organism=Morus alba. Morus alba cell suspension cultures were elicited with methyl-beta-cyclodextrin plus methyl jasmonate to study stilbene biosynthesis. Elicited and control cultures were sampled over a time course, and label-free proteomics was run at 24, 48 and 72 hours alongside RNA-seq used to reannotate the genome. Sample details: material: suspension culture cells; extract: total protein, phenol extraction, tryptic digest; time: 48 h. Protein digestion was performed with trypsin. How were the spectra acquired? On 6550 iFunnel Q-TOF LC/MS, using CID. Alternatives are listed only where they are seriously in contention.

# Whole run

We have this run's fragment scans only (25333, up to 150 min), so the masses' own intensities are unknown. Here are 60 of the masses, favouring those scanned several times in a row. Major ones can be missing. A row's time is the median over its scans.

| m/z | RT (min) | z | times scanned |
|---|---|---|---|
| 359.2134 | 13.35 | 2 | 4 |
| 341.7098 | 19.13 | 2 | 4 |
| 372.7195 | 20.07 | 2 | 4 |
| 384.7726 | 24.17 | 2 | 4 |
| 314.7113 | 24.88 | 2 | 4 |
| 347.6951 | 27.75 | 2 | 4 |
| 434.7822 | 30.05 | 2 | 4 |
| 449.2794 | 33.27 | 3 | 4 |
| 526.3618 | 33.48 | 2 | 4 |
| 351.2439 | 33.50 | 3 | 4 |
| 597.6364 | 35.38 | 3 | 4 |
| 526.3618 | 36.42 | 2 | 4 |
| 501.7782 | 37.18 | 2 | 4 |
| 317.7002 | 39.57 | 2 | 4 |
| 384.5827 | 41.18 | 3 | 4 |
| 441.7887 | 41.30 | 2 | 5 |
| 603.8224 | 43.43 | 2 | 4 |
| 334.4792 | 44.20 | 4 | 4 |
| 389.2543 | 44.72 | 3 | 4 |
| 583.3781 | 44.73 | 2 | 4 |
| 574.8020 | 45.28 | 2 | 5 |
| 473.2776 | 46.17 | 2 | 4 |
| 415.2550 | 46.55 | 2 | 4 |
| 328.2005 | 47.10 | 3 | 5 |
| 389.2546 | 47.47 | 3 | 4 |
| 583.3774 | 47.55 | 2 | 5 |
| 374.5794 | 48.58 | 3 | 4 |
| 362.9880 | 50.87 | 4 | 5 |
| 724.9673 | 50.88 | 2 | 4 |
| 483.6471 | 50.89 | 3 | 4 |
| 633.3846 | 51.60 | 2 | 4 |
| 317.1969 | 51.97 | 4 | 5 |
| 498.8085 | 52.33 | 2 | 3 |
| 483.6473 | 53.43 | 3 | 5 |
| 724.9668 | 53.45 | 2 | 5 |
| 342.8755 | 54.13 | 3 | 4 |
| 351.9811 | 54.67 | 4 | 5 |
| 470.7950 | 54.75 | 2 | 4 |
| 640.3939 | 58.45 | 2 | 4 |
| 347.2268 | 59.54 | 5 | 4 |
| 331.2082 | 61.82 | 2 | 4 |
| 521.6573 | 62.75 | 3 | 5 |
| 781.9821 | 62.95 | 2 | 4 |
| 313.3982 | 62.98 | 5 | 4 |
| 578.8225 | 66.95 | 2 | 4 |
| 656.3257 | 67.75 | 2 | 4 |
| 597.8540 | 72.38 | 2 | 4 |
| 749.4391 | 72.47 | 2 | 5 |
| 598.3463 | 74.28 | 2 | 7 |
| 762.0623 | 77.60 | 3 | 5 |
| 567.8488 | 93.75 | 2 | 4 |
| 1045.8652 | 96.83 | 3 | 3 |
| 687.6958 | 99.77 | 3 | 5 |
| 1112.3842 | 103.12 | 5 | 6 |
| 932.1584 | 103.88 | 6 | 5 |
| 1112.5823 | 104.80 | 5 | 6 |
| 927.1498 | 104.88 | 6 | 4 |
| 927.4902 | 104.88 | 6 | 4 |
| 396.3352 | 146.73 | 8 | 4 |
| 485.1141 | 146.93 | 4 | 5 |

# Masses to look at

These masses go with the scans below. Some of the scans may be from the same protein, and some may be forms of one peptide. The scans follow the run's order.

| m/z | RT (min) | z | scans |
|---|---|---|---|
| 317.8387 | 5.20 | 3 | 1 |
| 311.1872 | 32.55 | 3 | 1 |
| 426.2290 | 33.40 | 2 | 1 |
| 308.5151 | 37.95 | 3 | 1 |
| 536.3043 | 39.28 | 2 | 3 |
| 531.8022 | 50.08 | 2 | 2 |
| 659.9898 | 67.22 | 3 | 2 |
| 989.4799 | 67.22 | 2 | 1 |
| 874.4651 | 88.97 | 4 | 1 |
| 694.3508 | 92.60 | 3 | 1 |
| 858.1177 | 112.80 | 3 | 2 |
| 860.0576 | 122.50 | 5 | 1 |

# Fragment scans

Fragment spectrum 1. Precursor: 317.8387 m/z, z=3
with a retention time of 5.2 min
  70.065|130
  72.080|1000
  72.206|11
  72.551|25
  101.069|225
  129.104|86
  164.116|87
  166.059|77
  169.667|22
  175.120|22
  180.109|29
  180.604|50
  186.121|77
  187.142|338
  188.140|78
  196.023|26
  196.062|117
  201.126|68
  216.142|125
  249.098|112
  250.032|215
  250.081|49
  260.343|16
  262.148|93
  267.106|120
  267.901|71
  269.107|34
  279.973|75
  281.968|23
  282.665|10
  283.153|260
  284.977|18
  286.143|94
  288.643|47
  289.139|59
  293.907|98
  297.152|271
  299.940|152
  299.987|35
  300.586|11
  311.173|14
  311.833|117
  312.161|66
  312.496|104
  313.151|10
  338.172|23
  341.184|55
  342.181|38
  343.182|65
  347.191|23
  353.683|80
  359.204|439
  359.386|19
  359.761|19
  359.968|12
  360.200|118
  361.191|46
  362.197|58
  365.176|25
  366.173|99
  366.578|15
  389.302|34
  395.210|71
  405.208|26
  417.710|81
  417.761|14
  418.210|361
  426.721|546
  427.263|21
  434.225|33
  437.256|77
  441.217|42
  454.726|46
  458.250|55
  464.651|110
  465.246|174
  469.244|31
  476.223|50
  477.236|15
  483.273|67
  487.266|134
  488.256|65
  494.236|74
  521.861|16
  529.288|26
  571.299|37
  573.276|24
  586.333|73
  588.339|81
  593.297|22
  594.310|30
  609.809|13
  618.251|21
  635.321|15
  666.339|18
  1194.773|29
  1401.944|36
Possible identities:
* VEHVQPSR (very strong, 99%)
Fragment annotation: [(70.065, "P immonium"), (72.080, "V immonium"), (101.069, "Q immonium"), (175.120, "y1+"), (180.109, "y3++"), (201.126, "a2+"), (262.148, "y2+"), (288.643, "b5-NH3++"), (297.152, "b5++"), (311.833, "precursor-H2O+++"), (312.161, "precursor-NH3+++"), (313.151, "int(QPS)"), (342.181, "y3-NH3+"), (353.683, "y6-NH3++"), (359.204, "y3+"), (362.197, "y6++"), (366.173, "b3+"), (417.710, "y7-H2O++"), (418.210, "y7-NH3++"), (426.721, "y7++"), (465.246, "b4+"), (469.244, "y4-H2O+"), (487.266, "y4+"), (494.236, "int(EHVQ)"), (586.333, "y5+"), (593.297, "b5+")]

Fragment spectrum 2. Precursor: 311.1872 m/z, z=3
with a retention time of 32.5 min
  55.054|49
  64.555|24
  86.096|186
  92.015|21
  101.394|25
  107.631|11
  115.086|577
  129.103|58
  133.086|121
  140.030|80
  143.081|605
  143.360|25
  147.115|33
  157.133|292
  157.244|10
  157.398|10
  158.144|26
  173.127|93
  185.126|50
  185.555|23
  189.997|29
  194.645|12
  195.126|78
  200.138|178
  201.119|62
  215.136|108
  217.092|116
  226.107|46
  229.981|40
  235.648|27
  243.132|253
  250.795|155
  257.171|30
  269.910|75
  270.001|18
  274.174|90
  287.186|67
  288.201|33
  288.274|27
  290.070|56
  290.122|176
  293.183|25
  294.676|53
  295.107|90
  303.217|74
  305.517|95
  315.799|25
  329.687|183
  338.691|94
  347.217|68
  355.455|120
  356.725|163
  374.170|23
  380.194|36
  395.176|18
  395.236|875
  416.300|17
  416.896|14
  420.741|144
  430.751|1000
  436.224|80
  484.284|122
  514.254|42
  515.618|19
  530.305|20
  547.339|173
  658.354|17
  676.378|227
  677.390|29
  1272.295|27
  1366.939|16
Possible identities:
* AALEMLKR (strong, 90%)
Fragment annotation: [(86.096, "L/I immonium"), (115.086, "a2+"), (143.081, "b2+"), (200.138, "y3-NH3++"), (243.132, "int(LE)"), (274.174, "y4++"), (303.217, "y2+"), (329.687, "y5-H2O++"), (338.691, "y5++"), (395.236, "y6++"), (416.300, "y3+"), (430.751, "y7++"), (530.305, "y4-NH3+"), (547.339, "y4+"), (676.378, "y5+")]

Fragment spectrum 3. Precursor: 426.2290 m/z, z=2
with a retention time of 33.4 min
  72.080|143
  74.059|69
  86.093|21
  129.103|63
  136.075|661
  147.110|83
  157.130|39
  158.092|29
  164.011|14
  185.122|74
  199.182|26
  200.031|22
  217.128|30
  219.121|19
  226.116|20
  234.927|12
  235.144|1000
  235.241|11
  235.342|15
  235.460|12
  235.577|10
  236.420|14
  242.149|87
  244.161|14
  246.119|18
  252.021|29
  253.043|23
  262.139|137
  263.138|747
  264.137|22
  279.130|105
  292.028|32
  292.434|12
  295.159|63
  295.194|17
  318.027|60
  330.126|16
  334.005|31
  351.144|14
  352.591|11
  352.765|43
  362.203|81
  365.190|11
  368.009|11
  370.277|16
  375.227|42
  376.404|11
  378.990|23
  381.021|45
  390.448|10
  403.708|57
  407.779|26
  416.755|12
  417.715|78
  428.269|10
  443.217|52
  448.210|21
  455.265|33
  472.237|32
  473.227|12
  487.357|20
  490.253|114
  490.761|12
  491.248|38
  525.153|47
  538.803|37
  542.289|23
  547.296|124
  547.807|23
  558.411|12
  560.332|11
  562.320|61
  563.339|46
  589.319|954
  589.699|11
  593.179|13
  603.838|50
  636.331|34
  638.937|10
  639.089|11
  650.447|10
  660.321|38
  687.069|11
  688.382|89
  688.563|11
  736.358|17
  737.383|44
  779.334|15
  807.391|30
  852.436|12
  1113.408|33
Possible identities:
* YVVDIDK (very strong, 99%)
Fragment annotation: [(72.080, "V immonium"), (86.093, "L/I immonium"), (129.103, "y1-H2O+"), (136.075, "Y immonium"), (147.110, "y1+"), (235.144, "a2+"), (262.139, "y2+"), (263.138, "b2+"), (295.159, "y5++"), (362.203, "b3+"), (375.227, "y3+"), (417.715, "precursor-NH3++"), (472.237, "y4-H2O+"), (473.227, "y4-NH3+"), (490.253, "y4+"), (589.319, "y5+"), (688.382, "y6+")]

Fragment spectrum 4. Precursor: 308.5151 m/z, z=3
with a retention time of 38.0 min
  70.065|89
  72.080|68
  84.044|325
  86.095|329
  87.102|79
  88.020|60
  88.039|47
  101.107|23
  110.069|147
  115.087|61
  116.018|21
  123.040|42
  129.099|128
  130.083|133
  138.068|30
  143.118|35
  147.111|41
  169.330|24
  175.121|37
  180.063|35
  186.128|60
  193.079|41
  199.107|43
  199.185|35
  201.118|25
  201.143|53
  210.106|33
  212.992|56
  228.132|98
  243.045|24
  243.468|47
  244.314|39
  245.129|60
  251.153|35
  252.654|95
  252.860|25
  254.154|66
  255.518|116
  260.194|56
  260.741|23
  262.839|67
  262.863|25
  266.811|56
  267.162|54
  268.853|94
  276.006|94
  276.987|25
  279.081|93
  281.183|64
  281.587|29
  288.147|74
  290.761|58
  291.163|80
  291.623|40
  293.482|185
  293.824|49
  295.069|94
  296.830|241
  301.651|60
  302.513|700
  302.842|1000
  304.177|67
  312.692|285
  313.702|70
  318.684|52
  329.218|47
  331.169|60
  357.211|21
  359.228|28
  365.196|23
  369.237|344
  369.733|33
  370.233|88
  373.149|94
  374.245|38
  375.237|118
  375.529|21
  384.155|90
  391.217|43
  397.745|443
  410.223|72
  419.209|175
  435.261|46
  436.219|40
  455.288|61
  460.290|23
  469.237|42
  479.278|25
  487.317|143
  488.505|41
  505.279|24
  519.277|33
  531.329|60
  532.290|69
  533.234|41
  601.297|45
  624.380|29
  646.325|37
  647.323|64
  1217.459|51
Possible identities:
* EGIHINLK (very strong, 99%)
Fragment annotation: [(84.044, "E-H2O immonium"), (86.095, "L/I immonium"), (101.107, "K immonium"), (110.069, "H immonium"), (130.083, "y1-NH3+"), (147.111, "y1+"), (210.106, "b4-H2O++"), (228.132, "int(IN)"), (260.194, "y2+"), (302.513, "precursor-H2O+++"), (302.842, "precursor-NH3+++"), (304.177, "y5-NH3++"), (312.692, "y5++"), (357.211, "y3-NH3+"), (369.237, "y6++"), (374.245, "y3+"), (397.745, "y7++"), (419.209, "b4-H2O+"), (487.317, "y4+"), (532.290, "b5-H2O+"), (624.380, "y5+"), (646.325, "b6-H2O+")]

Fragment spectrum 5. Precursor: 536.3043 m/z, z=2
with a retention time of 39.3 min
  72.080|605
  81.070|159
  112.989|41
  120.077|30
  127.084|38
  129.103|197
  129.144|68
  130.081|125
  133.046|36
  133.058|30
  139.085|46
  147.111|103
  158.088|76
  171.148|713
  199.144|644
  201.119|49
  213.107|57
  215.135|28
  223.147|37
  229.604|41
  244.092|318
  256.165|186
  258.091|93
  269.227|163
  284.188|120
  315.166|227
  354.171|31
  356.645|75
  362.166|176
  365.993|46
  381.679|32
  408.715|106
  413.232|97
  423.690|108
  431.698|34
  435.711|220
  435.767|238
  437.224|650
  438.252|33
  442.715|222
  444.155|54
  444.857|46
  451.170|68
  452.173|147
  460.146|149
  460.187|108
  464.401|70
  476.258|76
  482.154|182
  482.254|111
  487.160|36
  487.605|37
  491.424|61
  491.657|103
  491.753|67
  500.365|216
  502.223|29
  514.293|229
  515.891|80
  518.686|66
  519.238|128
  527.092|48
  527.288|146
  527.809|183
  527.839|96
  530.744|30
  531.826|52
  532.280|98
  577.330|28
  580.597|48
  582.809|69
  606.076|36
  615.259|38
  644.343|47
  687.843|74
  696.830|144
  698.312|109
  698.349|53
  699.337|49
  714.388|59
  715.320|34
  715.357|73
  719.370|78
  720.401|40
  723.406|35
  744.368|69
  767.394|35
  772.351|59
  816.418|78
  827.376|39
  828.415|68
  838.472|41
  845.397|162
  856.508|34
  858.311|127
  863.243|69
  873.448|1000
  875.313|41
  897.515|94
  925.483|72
Possible identities:
* VVGPC(+57.02)EVAIK (moderate, 70%)
* none of these (very weak, 30%)
Fragment annotation: [(72.080, "V immonium"), (147.111, "y1+"), (171.148, "a2+"), (199.144, "b2+"), (256.165, "b3+"), (408.715, "y7++"), (437.224, "y8++"), (444.155, "int(GPC(+57.02)E)"), (527.288, "precursor-H2O++"), (719.370, "y6+"), (816.418, "y7+"), (873.448, "y8+"), (925.483, "b9+")]

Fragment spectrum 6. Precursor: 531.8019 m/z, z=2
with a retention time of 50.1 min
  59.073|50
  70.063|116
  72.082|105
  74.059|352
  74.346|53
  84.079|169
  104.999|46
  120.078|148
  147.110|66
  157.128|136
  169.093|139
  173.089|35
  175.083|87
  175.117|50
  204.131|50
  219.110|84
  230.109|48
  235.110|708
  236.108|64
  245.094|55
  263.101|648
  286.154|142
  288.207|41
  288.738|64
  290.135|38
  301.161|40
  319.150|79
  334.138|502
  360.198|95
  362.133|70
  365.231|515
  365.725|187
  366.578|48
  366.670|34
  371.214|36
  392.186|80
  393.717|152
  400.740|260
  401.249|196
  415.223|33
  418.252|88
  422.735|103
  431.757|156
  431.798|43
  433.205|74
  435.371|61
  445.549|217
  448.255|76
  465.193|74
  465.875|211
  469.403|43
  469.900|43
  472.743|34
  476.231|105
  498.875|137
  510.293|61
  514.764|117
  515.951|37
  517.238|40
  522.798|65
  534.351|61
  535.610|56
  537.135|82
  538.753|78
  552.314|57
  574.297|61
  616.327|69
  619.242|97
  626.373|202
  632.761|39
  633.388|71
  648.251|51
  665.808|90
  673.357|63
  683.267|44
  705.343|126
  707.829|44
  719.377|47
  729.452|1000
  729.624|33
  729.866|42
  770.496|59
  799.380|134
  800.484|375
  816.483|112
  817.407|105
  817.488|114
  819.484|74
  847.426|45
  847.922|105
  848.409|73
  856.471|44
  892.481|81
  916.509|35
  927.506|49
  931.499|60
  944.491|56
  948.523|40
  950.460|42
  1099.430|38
Possible identities: no peptide assigned

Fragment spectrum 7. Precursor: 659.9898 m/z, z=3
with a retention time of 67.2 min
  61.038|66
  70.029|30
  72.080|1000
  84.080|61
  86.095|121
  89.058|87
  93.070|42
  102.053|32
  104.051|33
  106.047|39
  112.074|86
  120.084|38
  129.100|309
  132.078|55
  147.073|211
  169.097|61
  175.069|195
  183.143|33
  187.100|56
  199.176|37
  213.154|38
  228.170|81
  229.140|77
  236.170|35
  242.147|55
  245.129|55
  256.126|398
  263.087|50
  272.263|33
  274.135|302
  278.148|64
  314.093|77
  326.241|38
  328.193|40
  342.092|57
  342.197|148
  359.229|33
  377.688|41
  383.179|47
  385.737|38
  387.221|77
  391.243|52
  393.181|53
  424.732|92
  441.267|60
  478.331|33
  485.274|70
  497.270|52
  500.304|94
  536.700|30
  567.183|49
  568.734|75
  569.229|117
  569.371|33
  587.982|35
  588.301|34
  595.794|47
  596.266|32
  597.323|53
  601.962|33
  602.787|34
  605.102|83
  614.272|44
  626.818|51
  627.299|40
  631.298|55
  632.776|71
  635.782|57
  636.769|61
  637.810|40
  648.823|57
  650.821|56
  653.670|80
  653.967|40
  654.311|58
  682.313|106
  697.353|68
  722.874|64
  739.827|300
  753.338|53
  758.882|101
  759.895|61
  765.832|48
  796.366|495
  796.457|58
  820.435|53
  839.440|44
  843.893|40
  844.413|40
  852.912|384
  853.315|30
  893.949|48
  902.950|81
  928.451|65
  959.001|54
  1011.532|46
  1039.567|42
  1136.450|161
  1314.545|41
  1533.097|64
Possible identities:
* SSVLLDVKPWDDETDMK (very strong, 99%)
Fragment annotation: [(72.080, "V immonium"), (84.080, "K-NH3 immonium"), (86.095, "L/I immonium"), (102.053, "E immonium"), (104.051, "M immonium"), (147.073, "a2+"), (175.069, "b2+"), (228.170, "int(VK)"), (256.126, "b3-H2O+"), (274.135, "b3+"), (278.148, "y2+"), (326.241, "int(VLL)"), (359.229, "a4+"), (387.221, "b4+"), (393.181, "y3+"), (441.267, "int(VLLD)"), (500.304, "b5+"), (568.734, "y9++"), (597.323, "b6-H2O+"), (601.962, "y15+++"), (632.776, "y10++"), (654.311, "precursor-NH3+++"), (682.313, "y11++"), (739.827, "y12++"), (796.366, "y13++"), (843.893, "y14-H2O++"), (844.413, "y14-NH3++"), (852.912, "y14++"), (853.315, "y7+"), (893.949, "y15-NH3++"), (1136.450, "y9+")]

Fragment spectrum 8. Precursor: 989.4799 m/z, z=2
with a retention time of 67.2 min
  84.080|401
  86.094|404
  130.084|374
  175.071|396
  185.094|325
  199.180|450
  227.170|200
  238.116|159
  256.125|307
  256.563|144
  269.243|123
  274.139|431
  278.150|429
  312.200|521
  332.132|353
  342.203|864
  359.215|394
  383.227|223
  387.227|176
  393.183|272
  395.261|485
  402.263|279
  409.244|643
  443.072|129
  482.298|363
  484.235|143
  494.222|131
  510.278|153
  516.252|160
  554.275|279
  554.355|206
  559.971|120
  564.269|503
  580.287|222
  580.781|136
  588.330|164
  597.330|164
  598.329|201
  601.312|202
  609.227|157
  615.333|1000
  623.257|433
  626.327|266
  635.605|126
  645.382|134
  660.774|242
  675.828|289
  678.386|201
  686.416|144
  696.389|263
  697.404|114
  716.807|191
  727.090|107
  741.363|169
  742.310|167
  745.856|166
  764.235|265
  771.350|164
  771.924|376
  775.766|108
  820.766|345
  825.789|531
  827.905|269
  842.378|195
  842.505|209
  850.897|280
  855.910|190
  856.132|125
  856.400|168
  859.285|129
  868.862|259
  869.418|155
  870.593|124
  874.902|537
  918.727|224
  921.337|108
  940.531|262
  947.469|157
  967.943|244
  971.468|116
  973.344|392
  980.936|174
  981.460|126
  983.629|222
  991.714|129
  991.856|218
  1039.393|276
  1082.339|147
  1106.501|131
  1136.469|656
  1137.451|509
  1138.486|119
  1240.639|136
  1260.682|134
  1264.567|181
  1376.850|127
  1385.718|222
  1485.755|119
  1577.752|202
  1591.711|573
The same neutral mass as scan 7, at another charge and at about the same time. Shared peaks include that scan's b2+, b3+, b4+, y2+, y3+ and y9+.
Possible identities:
* SSVLLDVKPWDDETDMK (very strong, 99%)
Fragment annotation: [(84.080, "K-NH3 immonium"), (86.094, "L/I immonium"), (130.084, "y1-NH3+"), (175.071, "b2+"), (256.125, "b3-H2O+"), (274.139, "b3+"), (278.150, "y2+"), (342.203, "int(LLD)"), (387.227, "b4+"), (393.183, "y3+"), (482.298, "b5-H2O+"), (494.222, "y4+"), (597.330, "b6-H2O+"), (615.333, "b6+"), (696.389, "b7-H2O+"), (842.378, "b15-NH3++"), (842.505, "b8+"), (850.897, "b15++"), (1039.393, "y8+"), (1136.469, "y9+"), (1240.639, "b11+"), (1264.567, "y10+"), (1591.711, "y13+")]

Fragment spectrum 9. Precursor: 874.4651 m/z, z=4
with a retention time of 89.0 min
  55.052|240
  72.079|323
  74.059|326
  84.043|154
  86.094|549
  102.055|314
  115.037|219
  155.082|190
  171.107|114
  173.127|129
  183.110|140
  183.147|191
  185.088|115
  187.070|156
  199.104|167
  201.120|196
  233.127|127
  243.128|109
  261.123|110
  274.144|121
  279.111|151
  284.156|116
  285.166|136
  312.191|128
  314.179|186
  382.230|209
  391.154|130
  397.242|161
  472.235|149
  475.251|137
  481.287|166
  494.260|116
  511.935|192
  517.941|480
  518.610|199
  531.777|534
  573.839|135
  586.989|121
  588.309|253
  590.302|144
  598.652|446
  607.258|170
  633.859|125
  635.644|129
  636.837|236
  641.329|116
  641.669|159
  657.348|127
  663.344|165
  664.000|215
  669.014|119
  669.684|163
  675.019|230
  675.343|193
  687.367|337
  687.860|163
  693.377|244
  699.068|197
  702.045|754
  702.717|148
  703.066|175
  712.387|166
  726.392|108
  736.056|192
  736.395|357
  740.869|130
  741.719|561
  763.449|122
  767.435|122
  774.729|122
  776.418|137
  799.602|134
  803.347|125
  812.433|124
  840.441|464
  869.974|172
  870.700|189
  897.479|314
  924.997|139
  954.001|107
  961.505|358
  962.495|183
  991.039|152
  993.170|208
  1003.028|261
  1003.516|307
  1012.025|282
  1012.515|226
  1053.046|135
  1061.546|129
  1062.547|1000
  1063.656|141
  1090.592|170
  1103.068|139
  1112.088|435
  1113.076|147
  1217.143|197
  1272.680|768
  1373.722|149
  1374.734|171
Possible identities:
* RQPVGPKPGFMVEGAQLETVTPIPYDVVNDLK (strong, 90%)
Fragment annotation: [(72.079, "V immonium"), (74.059, "y1++"), (84.043, "E-H2O immonium"), (86.094, "L/I immonium"), (102.055, "E immonium"), (155.082, "int(GP)"), (187.070, "int(EG)"), (233.127, "int(PY-CO)"), (261.123, "int(PY)"), (285.166, "b2+"), (312.191, "int(TPI)"), (382.230, "b7++"), (472.235, "y4-NH3+"), (475.251, "b13+++"), (481.287, "b4+"), (494.260, "b14+++"), (517.941, "b15+++"), (531.777, "y9++"), (588.309, "y10++"), (636.837, "y11++"), (641.329, "b18+++"), (641.669, "b18+++ iso1"), (675.019, "b19+++"), (687.367, "y12++"), (712.387, "b13++"), (741.719, "b21+++"), (763.449, "b7+"), (776.418, "b15++"), (840.441, "b16++"), (869.974, "precursor-H2O++++"), (961.505, "b18++"), (1003.028, "b19-H2O++"), (1003.516, "b19-NH3++"), (1012.025, "b19++"), (1053.046, "b20-NH3++"), (1061.546, "b20++"), (1062.547, "y9+"), (1103.068, "b21-H2O++"), (1112.088, "b21++"), (1217.143, "b23++"), (1272.680, "y11+"), (1373.722, "y12+"), (1374.734, "y12+ iso1")]

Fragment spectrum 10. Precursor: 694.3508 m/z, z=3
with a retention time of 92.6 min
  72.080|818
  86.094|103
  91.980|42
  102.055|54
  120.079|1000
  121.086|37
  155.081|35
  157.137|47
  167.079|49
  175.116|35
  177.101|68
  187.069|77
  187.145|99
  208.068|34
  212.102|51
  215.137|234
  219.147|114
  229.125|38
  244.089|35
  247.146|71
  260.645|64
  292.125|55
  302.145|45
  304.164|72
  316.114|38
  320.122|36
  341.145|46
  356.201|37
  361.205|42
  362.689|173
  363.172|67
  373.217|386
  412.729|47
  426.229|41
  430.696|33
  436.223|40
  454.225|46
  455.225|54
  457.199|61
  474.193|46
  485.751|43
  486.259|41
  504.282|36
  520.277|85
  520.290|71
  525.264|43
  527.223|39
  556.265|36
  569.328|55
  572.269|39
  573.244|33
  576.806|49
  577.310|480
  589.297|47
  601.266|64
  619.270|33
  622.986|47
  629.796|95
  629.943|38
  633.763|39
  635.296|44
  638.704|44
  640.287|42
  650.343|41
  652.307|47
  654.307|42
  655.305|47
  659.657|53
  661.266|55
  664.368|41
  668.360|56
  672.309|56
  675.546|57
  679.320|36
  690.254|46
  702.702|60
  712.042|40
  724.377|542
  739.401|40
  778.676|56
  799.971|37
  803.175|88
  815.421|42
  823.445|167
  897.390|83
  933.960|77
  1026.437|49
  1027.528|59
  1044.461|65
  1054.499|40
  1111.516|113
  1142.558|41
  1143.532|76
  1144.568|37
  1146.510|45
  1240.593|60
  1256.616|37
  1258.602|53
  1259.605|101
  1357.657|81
Possible identities:
* ITPNELAEADGFVFGFPTR (very strong, 99%)
Fragment annotation: [(72.080, "V immonium"), (86.094, "L/I immonium"), (102.055, "E immonium"), (120.079, "F immonium"), (175.116, "y1+"), (187.069, "int(AD)"), (187.145, "a2+"), (212.102, "int(PN)"), (215.137, "b2+"), (244.089, "int(NE)"), (260.645, "y4++"), (304.164, "int(GFV)"), (316.114, "int(EAD)"), (320.122, "int(DGF)"), (341.145, "int(PNE)"), (362.689, "y6++"), (373.217, "y3+"), (426.229, "b4+"), (454.225, "int(PNEL)"), (485.751, "y8++"), (520.290, "y4+"), (525.264, "int(PNELA)"), (577.310, "y5+"), (650.343, "b6-H2O+"), (654.307, "int(PNELAE)"), (668.360, "b6+"), (724.377, "y6+"), (739.401, "b7+"), (823.445, "y7+"), (933.960, "y17++"), (1027.528, "y9+"), (1054.499, "b10+"), (1111.516, "b11+"), (1142.558, "y10+"), (1240.593, "b12-H2O+"), (1258.602, "b12+"), (1357.657, "b13+")]

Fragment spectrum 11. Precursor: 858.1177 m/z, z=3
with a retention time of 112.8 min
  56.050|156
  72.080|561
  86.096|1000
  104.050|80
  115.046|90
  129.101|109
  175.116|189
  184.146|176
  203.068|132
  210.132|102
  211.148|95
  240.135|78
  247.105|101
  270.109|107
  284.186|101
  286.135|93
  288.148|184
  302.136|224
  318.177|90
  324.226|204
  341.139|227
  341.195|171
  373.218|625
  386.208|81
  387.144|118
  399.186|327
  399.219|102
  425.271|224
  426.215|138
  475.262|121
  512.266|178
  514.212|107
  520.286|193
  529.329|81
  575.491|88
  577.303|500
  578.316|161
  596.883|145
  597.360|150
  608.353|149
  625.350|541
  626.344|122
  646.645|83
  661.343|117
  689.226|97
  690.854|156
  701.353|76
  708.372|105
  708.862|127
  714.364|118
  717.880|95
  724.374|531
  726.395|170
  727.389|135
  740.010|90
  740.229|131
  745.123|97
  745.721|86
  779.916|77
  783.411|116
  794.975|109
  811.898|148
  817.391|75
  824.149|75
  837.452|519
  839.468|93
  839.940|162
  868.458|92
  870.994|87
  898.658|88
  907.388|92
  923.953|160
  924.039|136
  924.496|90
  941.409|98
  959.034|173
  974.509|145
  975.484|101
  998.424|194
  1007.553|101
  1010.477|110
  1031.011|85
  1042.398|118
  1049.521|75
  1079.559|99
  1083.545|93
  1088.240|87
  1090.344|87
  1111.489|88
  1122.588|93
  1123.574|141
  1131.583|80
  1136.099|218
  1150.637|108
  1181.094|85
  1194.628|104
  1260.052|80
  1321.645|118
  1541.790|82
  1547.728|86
Possible identities:
* SDVPIITPNELAEADGLLFGFPTR (very strong, 99%)
Fragment annotation: [(72.080, "V immonium"), (86.096, "L/I immonium"), (175.116, "y1+"), (203.068, "b2+"), (302.136, "b3+"), (318.177, "int(LFG)"), (324.226, "int(PII)"), (373.218, "y3+"), (399.186, "b4+"), (399.219, "int(DGLL)"), (425.271, "int(PIIT)"), (512.266, "b5+"), (520.286, "y4+"), (577.303, "y5+"), (597.360, "a6+"), (625.350, "b6+"), (724.374, "y6+"), (726.395, "b7+"), (837.452, "y7+"), (923.953, "y17++"), (974.509, "y18++"), (1007.553, "y9+"), (1031.011, "y19++"), (1049.521, "b10-NH3+"), (1122.588, "y10+"), (1136.099, "y21++"), (1547.728, "b15-H2O+")]

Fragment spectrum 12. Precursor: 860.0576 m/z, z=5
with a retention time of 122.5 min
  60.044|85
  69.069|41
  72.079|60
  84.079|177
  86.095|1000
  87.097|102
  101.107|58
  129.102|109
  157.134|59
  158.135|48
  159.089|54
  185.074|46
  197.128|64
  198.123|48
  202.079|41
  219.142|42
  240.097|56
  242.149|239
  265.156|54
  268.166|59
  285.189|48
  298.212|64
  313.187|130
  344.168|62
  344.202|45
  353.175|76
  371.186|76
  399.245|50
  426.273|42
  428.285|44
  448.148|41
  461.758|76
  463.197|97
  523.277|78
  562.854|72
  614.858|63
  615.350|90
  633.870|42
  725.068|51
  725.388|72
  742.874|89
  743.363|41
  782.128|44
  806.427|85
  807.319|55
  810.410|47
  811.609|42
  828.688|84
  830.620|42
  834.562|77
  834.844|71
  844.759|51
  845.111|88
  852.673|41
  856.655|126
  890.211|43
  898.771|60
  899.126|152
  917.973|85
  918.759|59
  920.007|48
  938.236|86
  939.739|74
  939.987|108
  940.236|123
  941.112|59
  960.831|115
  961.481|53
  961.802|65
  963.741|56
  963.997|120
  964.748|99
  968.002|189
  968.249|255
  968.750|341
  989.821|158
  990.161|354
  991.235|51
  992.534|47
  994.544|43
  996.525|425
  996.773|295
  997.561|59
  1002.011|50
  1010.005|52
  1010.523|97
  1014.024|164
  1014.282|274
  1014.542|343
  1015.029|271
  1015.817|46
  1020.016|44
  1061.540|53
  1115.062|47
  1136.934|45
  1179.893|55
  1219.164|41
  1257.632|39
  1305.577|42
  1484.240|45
Possible identities: unidentified

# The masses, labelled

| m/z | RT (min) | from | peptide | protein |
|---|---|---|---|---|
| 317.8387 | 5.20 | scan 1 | VEHVQPSR | 60S ribosomal protein L21-2 (W9RQ16) |
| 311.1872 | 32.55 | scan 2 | AALEMLKR | Carboxypeptidase (W9SAG0) |
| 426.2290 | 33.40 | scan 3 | YVVDIDK | 26S protease regulatory subunit 8-A-like protein (W9RJE4) |
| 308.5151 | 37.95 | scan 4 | EGIHINLK | Carboxypeptidase (W9SAG0) |
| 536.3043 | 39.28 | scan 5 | VVGPC(+57.02)EVAIK (uncertain) | Carboxypeptidase (W9SAG0), if the peptide is right |
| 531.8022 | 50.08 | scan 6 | unknown | - |
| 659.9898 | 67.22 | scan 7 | SSVLLDVKPWDDETDMK | Elongation factor 1-delta (W9RY62) |
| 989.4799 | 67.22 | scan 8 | SSVLLDVKPWDDETDMK | Elongation factor 1-delta (W9RY62) |
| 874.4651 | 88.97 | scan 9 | RQPVGPKPGFMVEGAQLETVTPIPYDVVNDLK | 60S ribosomal protein L21-2 (W9RQ16) |
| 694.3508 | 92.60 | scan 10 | ITPNELAEADGFVFGFPTR | NAD(P)H dehydrogenase (quinone) (W9SHP8) |
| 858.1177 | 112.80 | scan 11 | SDVPIITPNELAEADGLLFGFPTR | NAD(P)H dehydrogenase (quinone) (W9S6S3) |
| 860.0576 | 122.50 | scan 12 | unknown | - |

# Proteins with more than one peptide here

- Scans 1 and 9: 2 peptides of 60S ribosomal protein L21-2 (L484_007317, W9RQ16, Morus notabilis). These scans cover residues 93-100 and 130-161 of its 164 residues.
- Scans 2 and 4: 2 peptides of Carboxypeptidase (L484_017046, W9SAG0, Morus notabilis). These scans cover residues 251-258 and 484-491 of its 511 residues. Scan 5 may belong here too.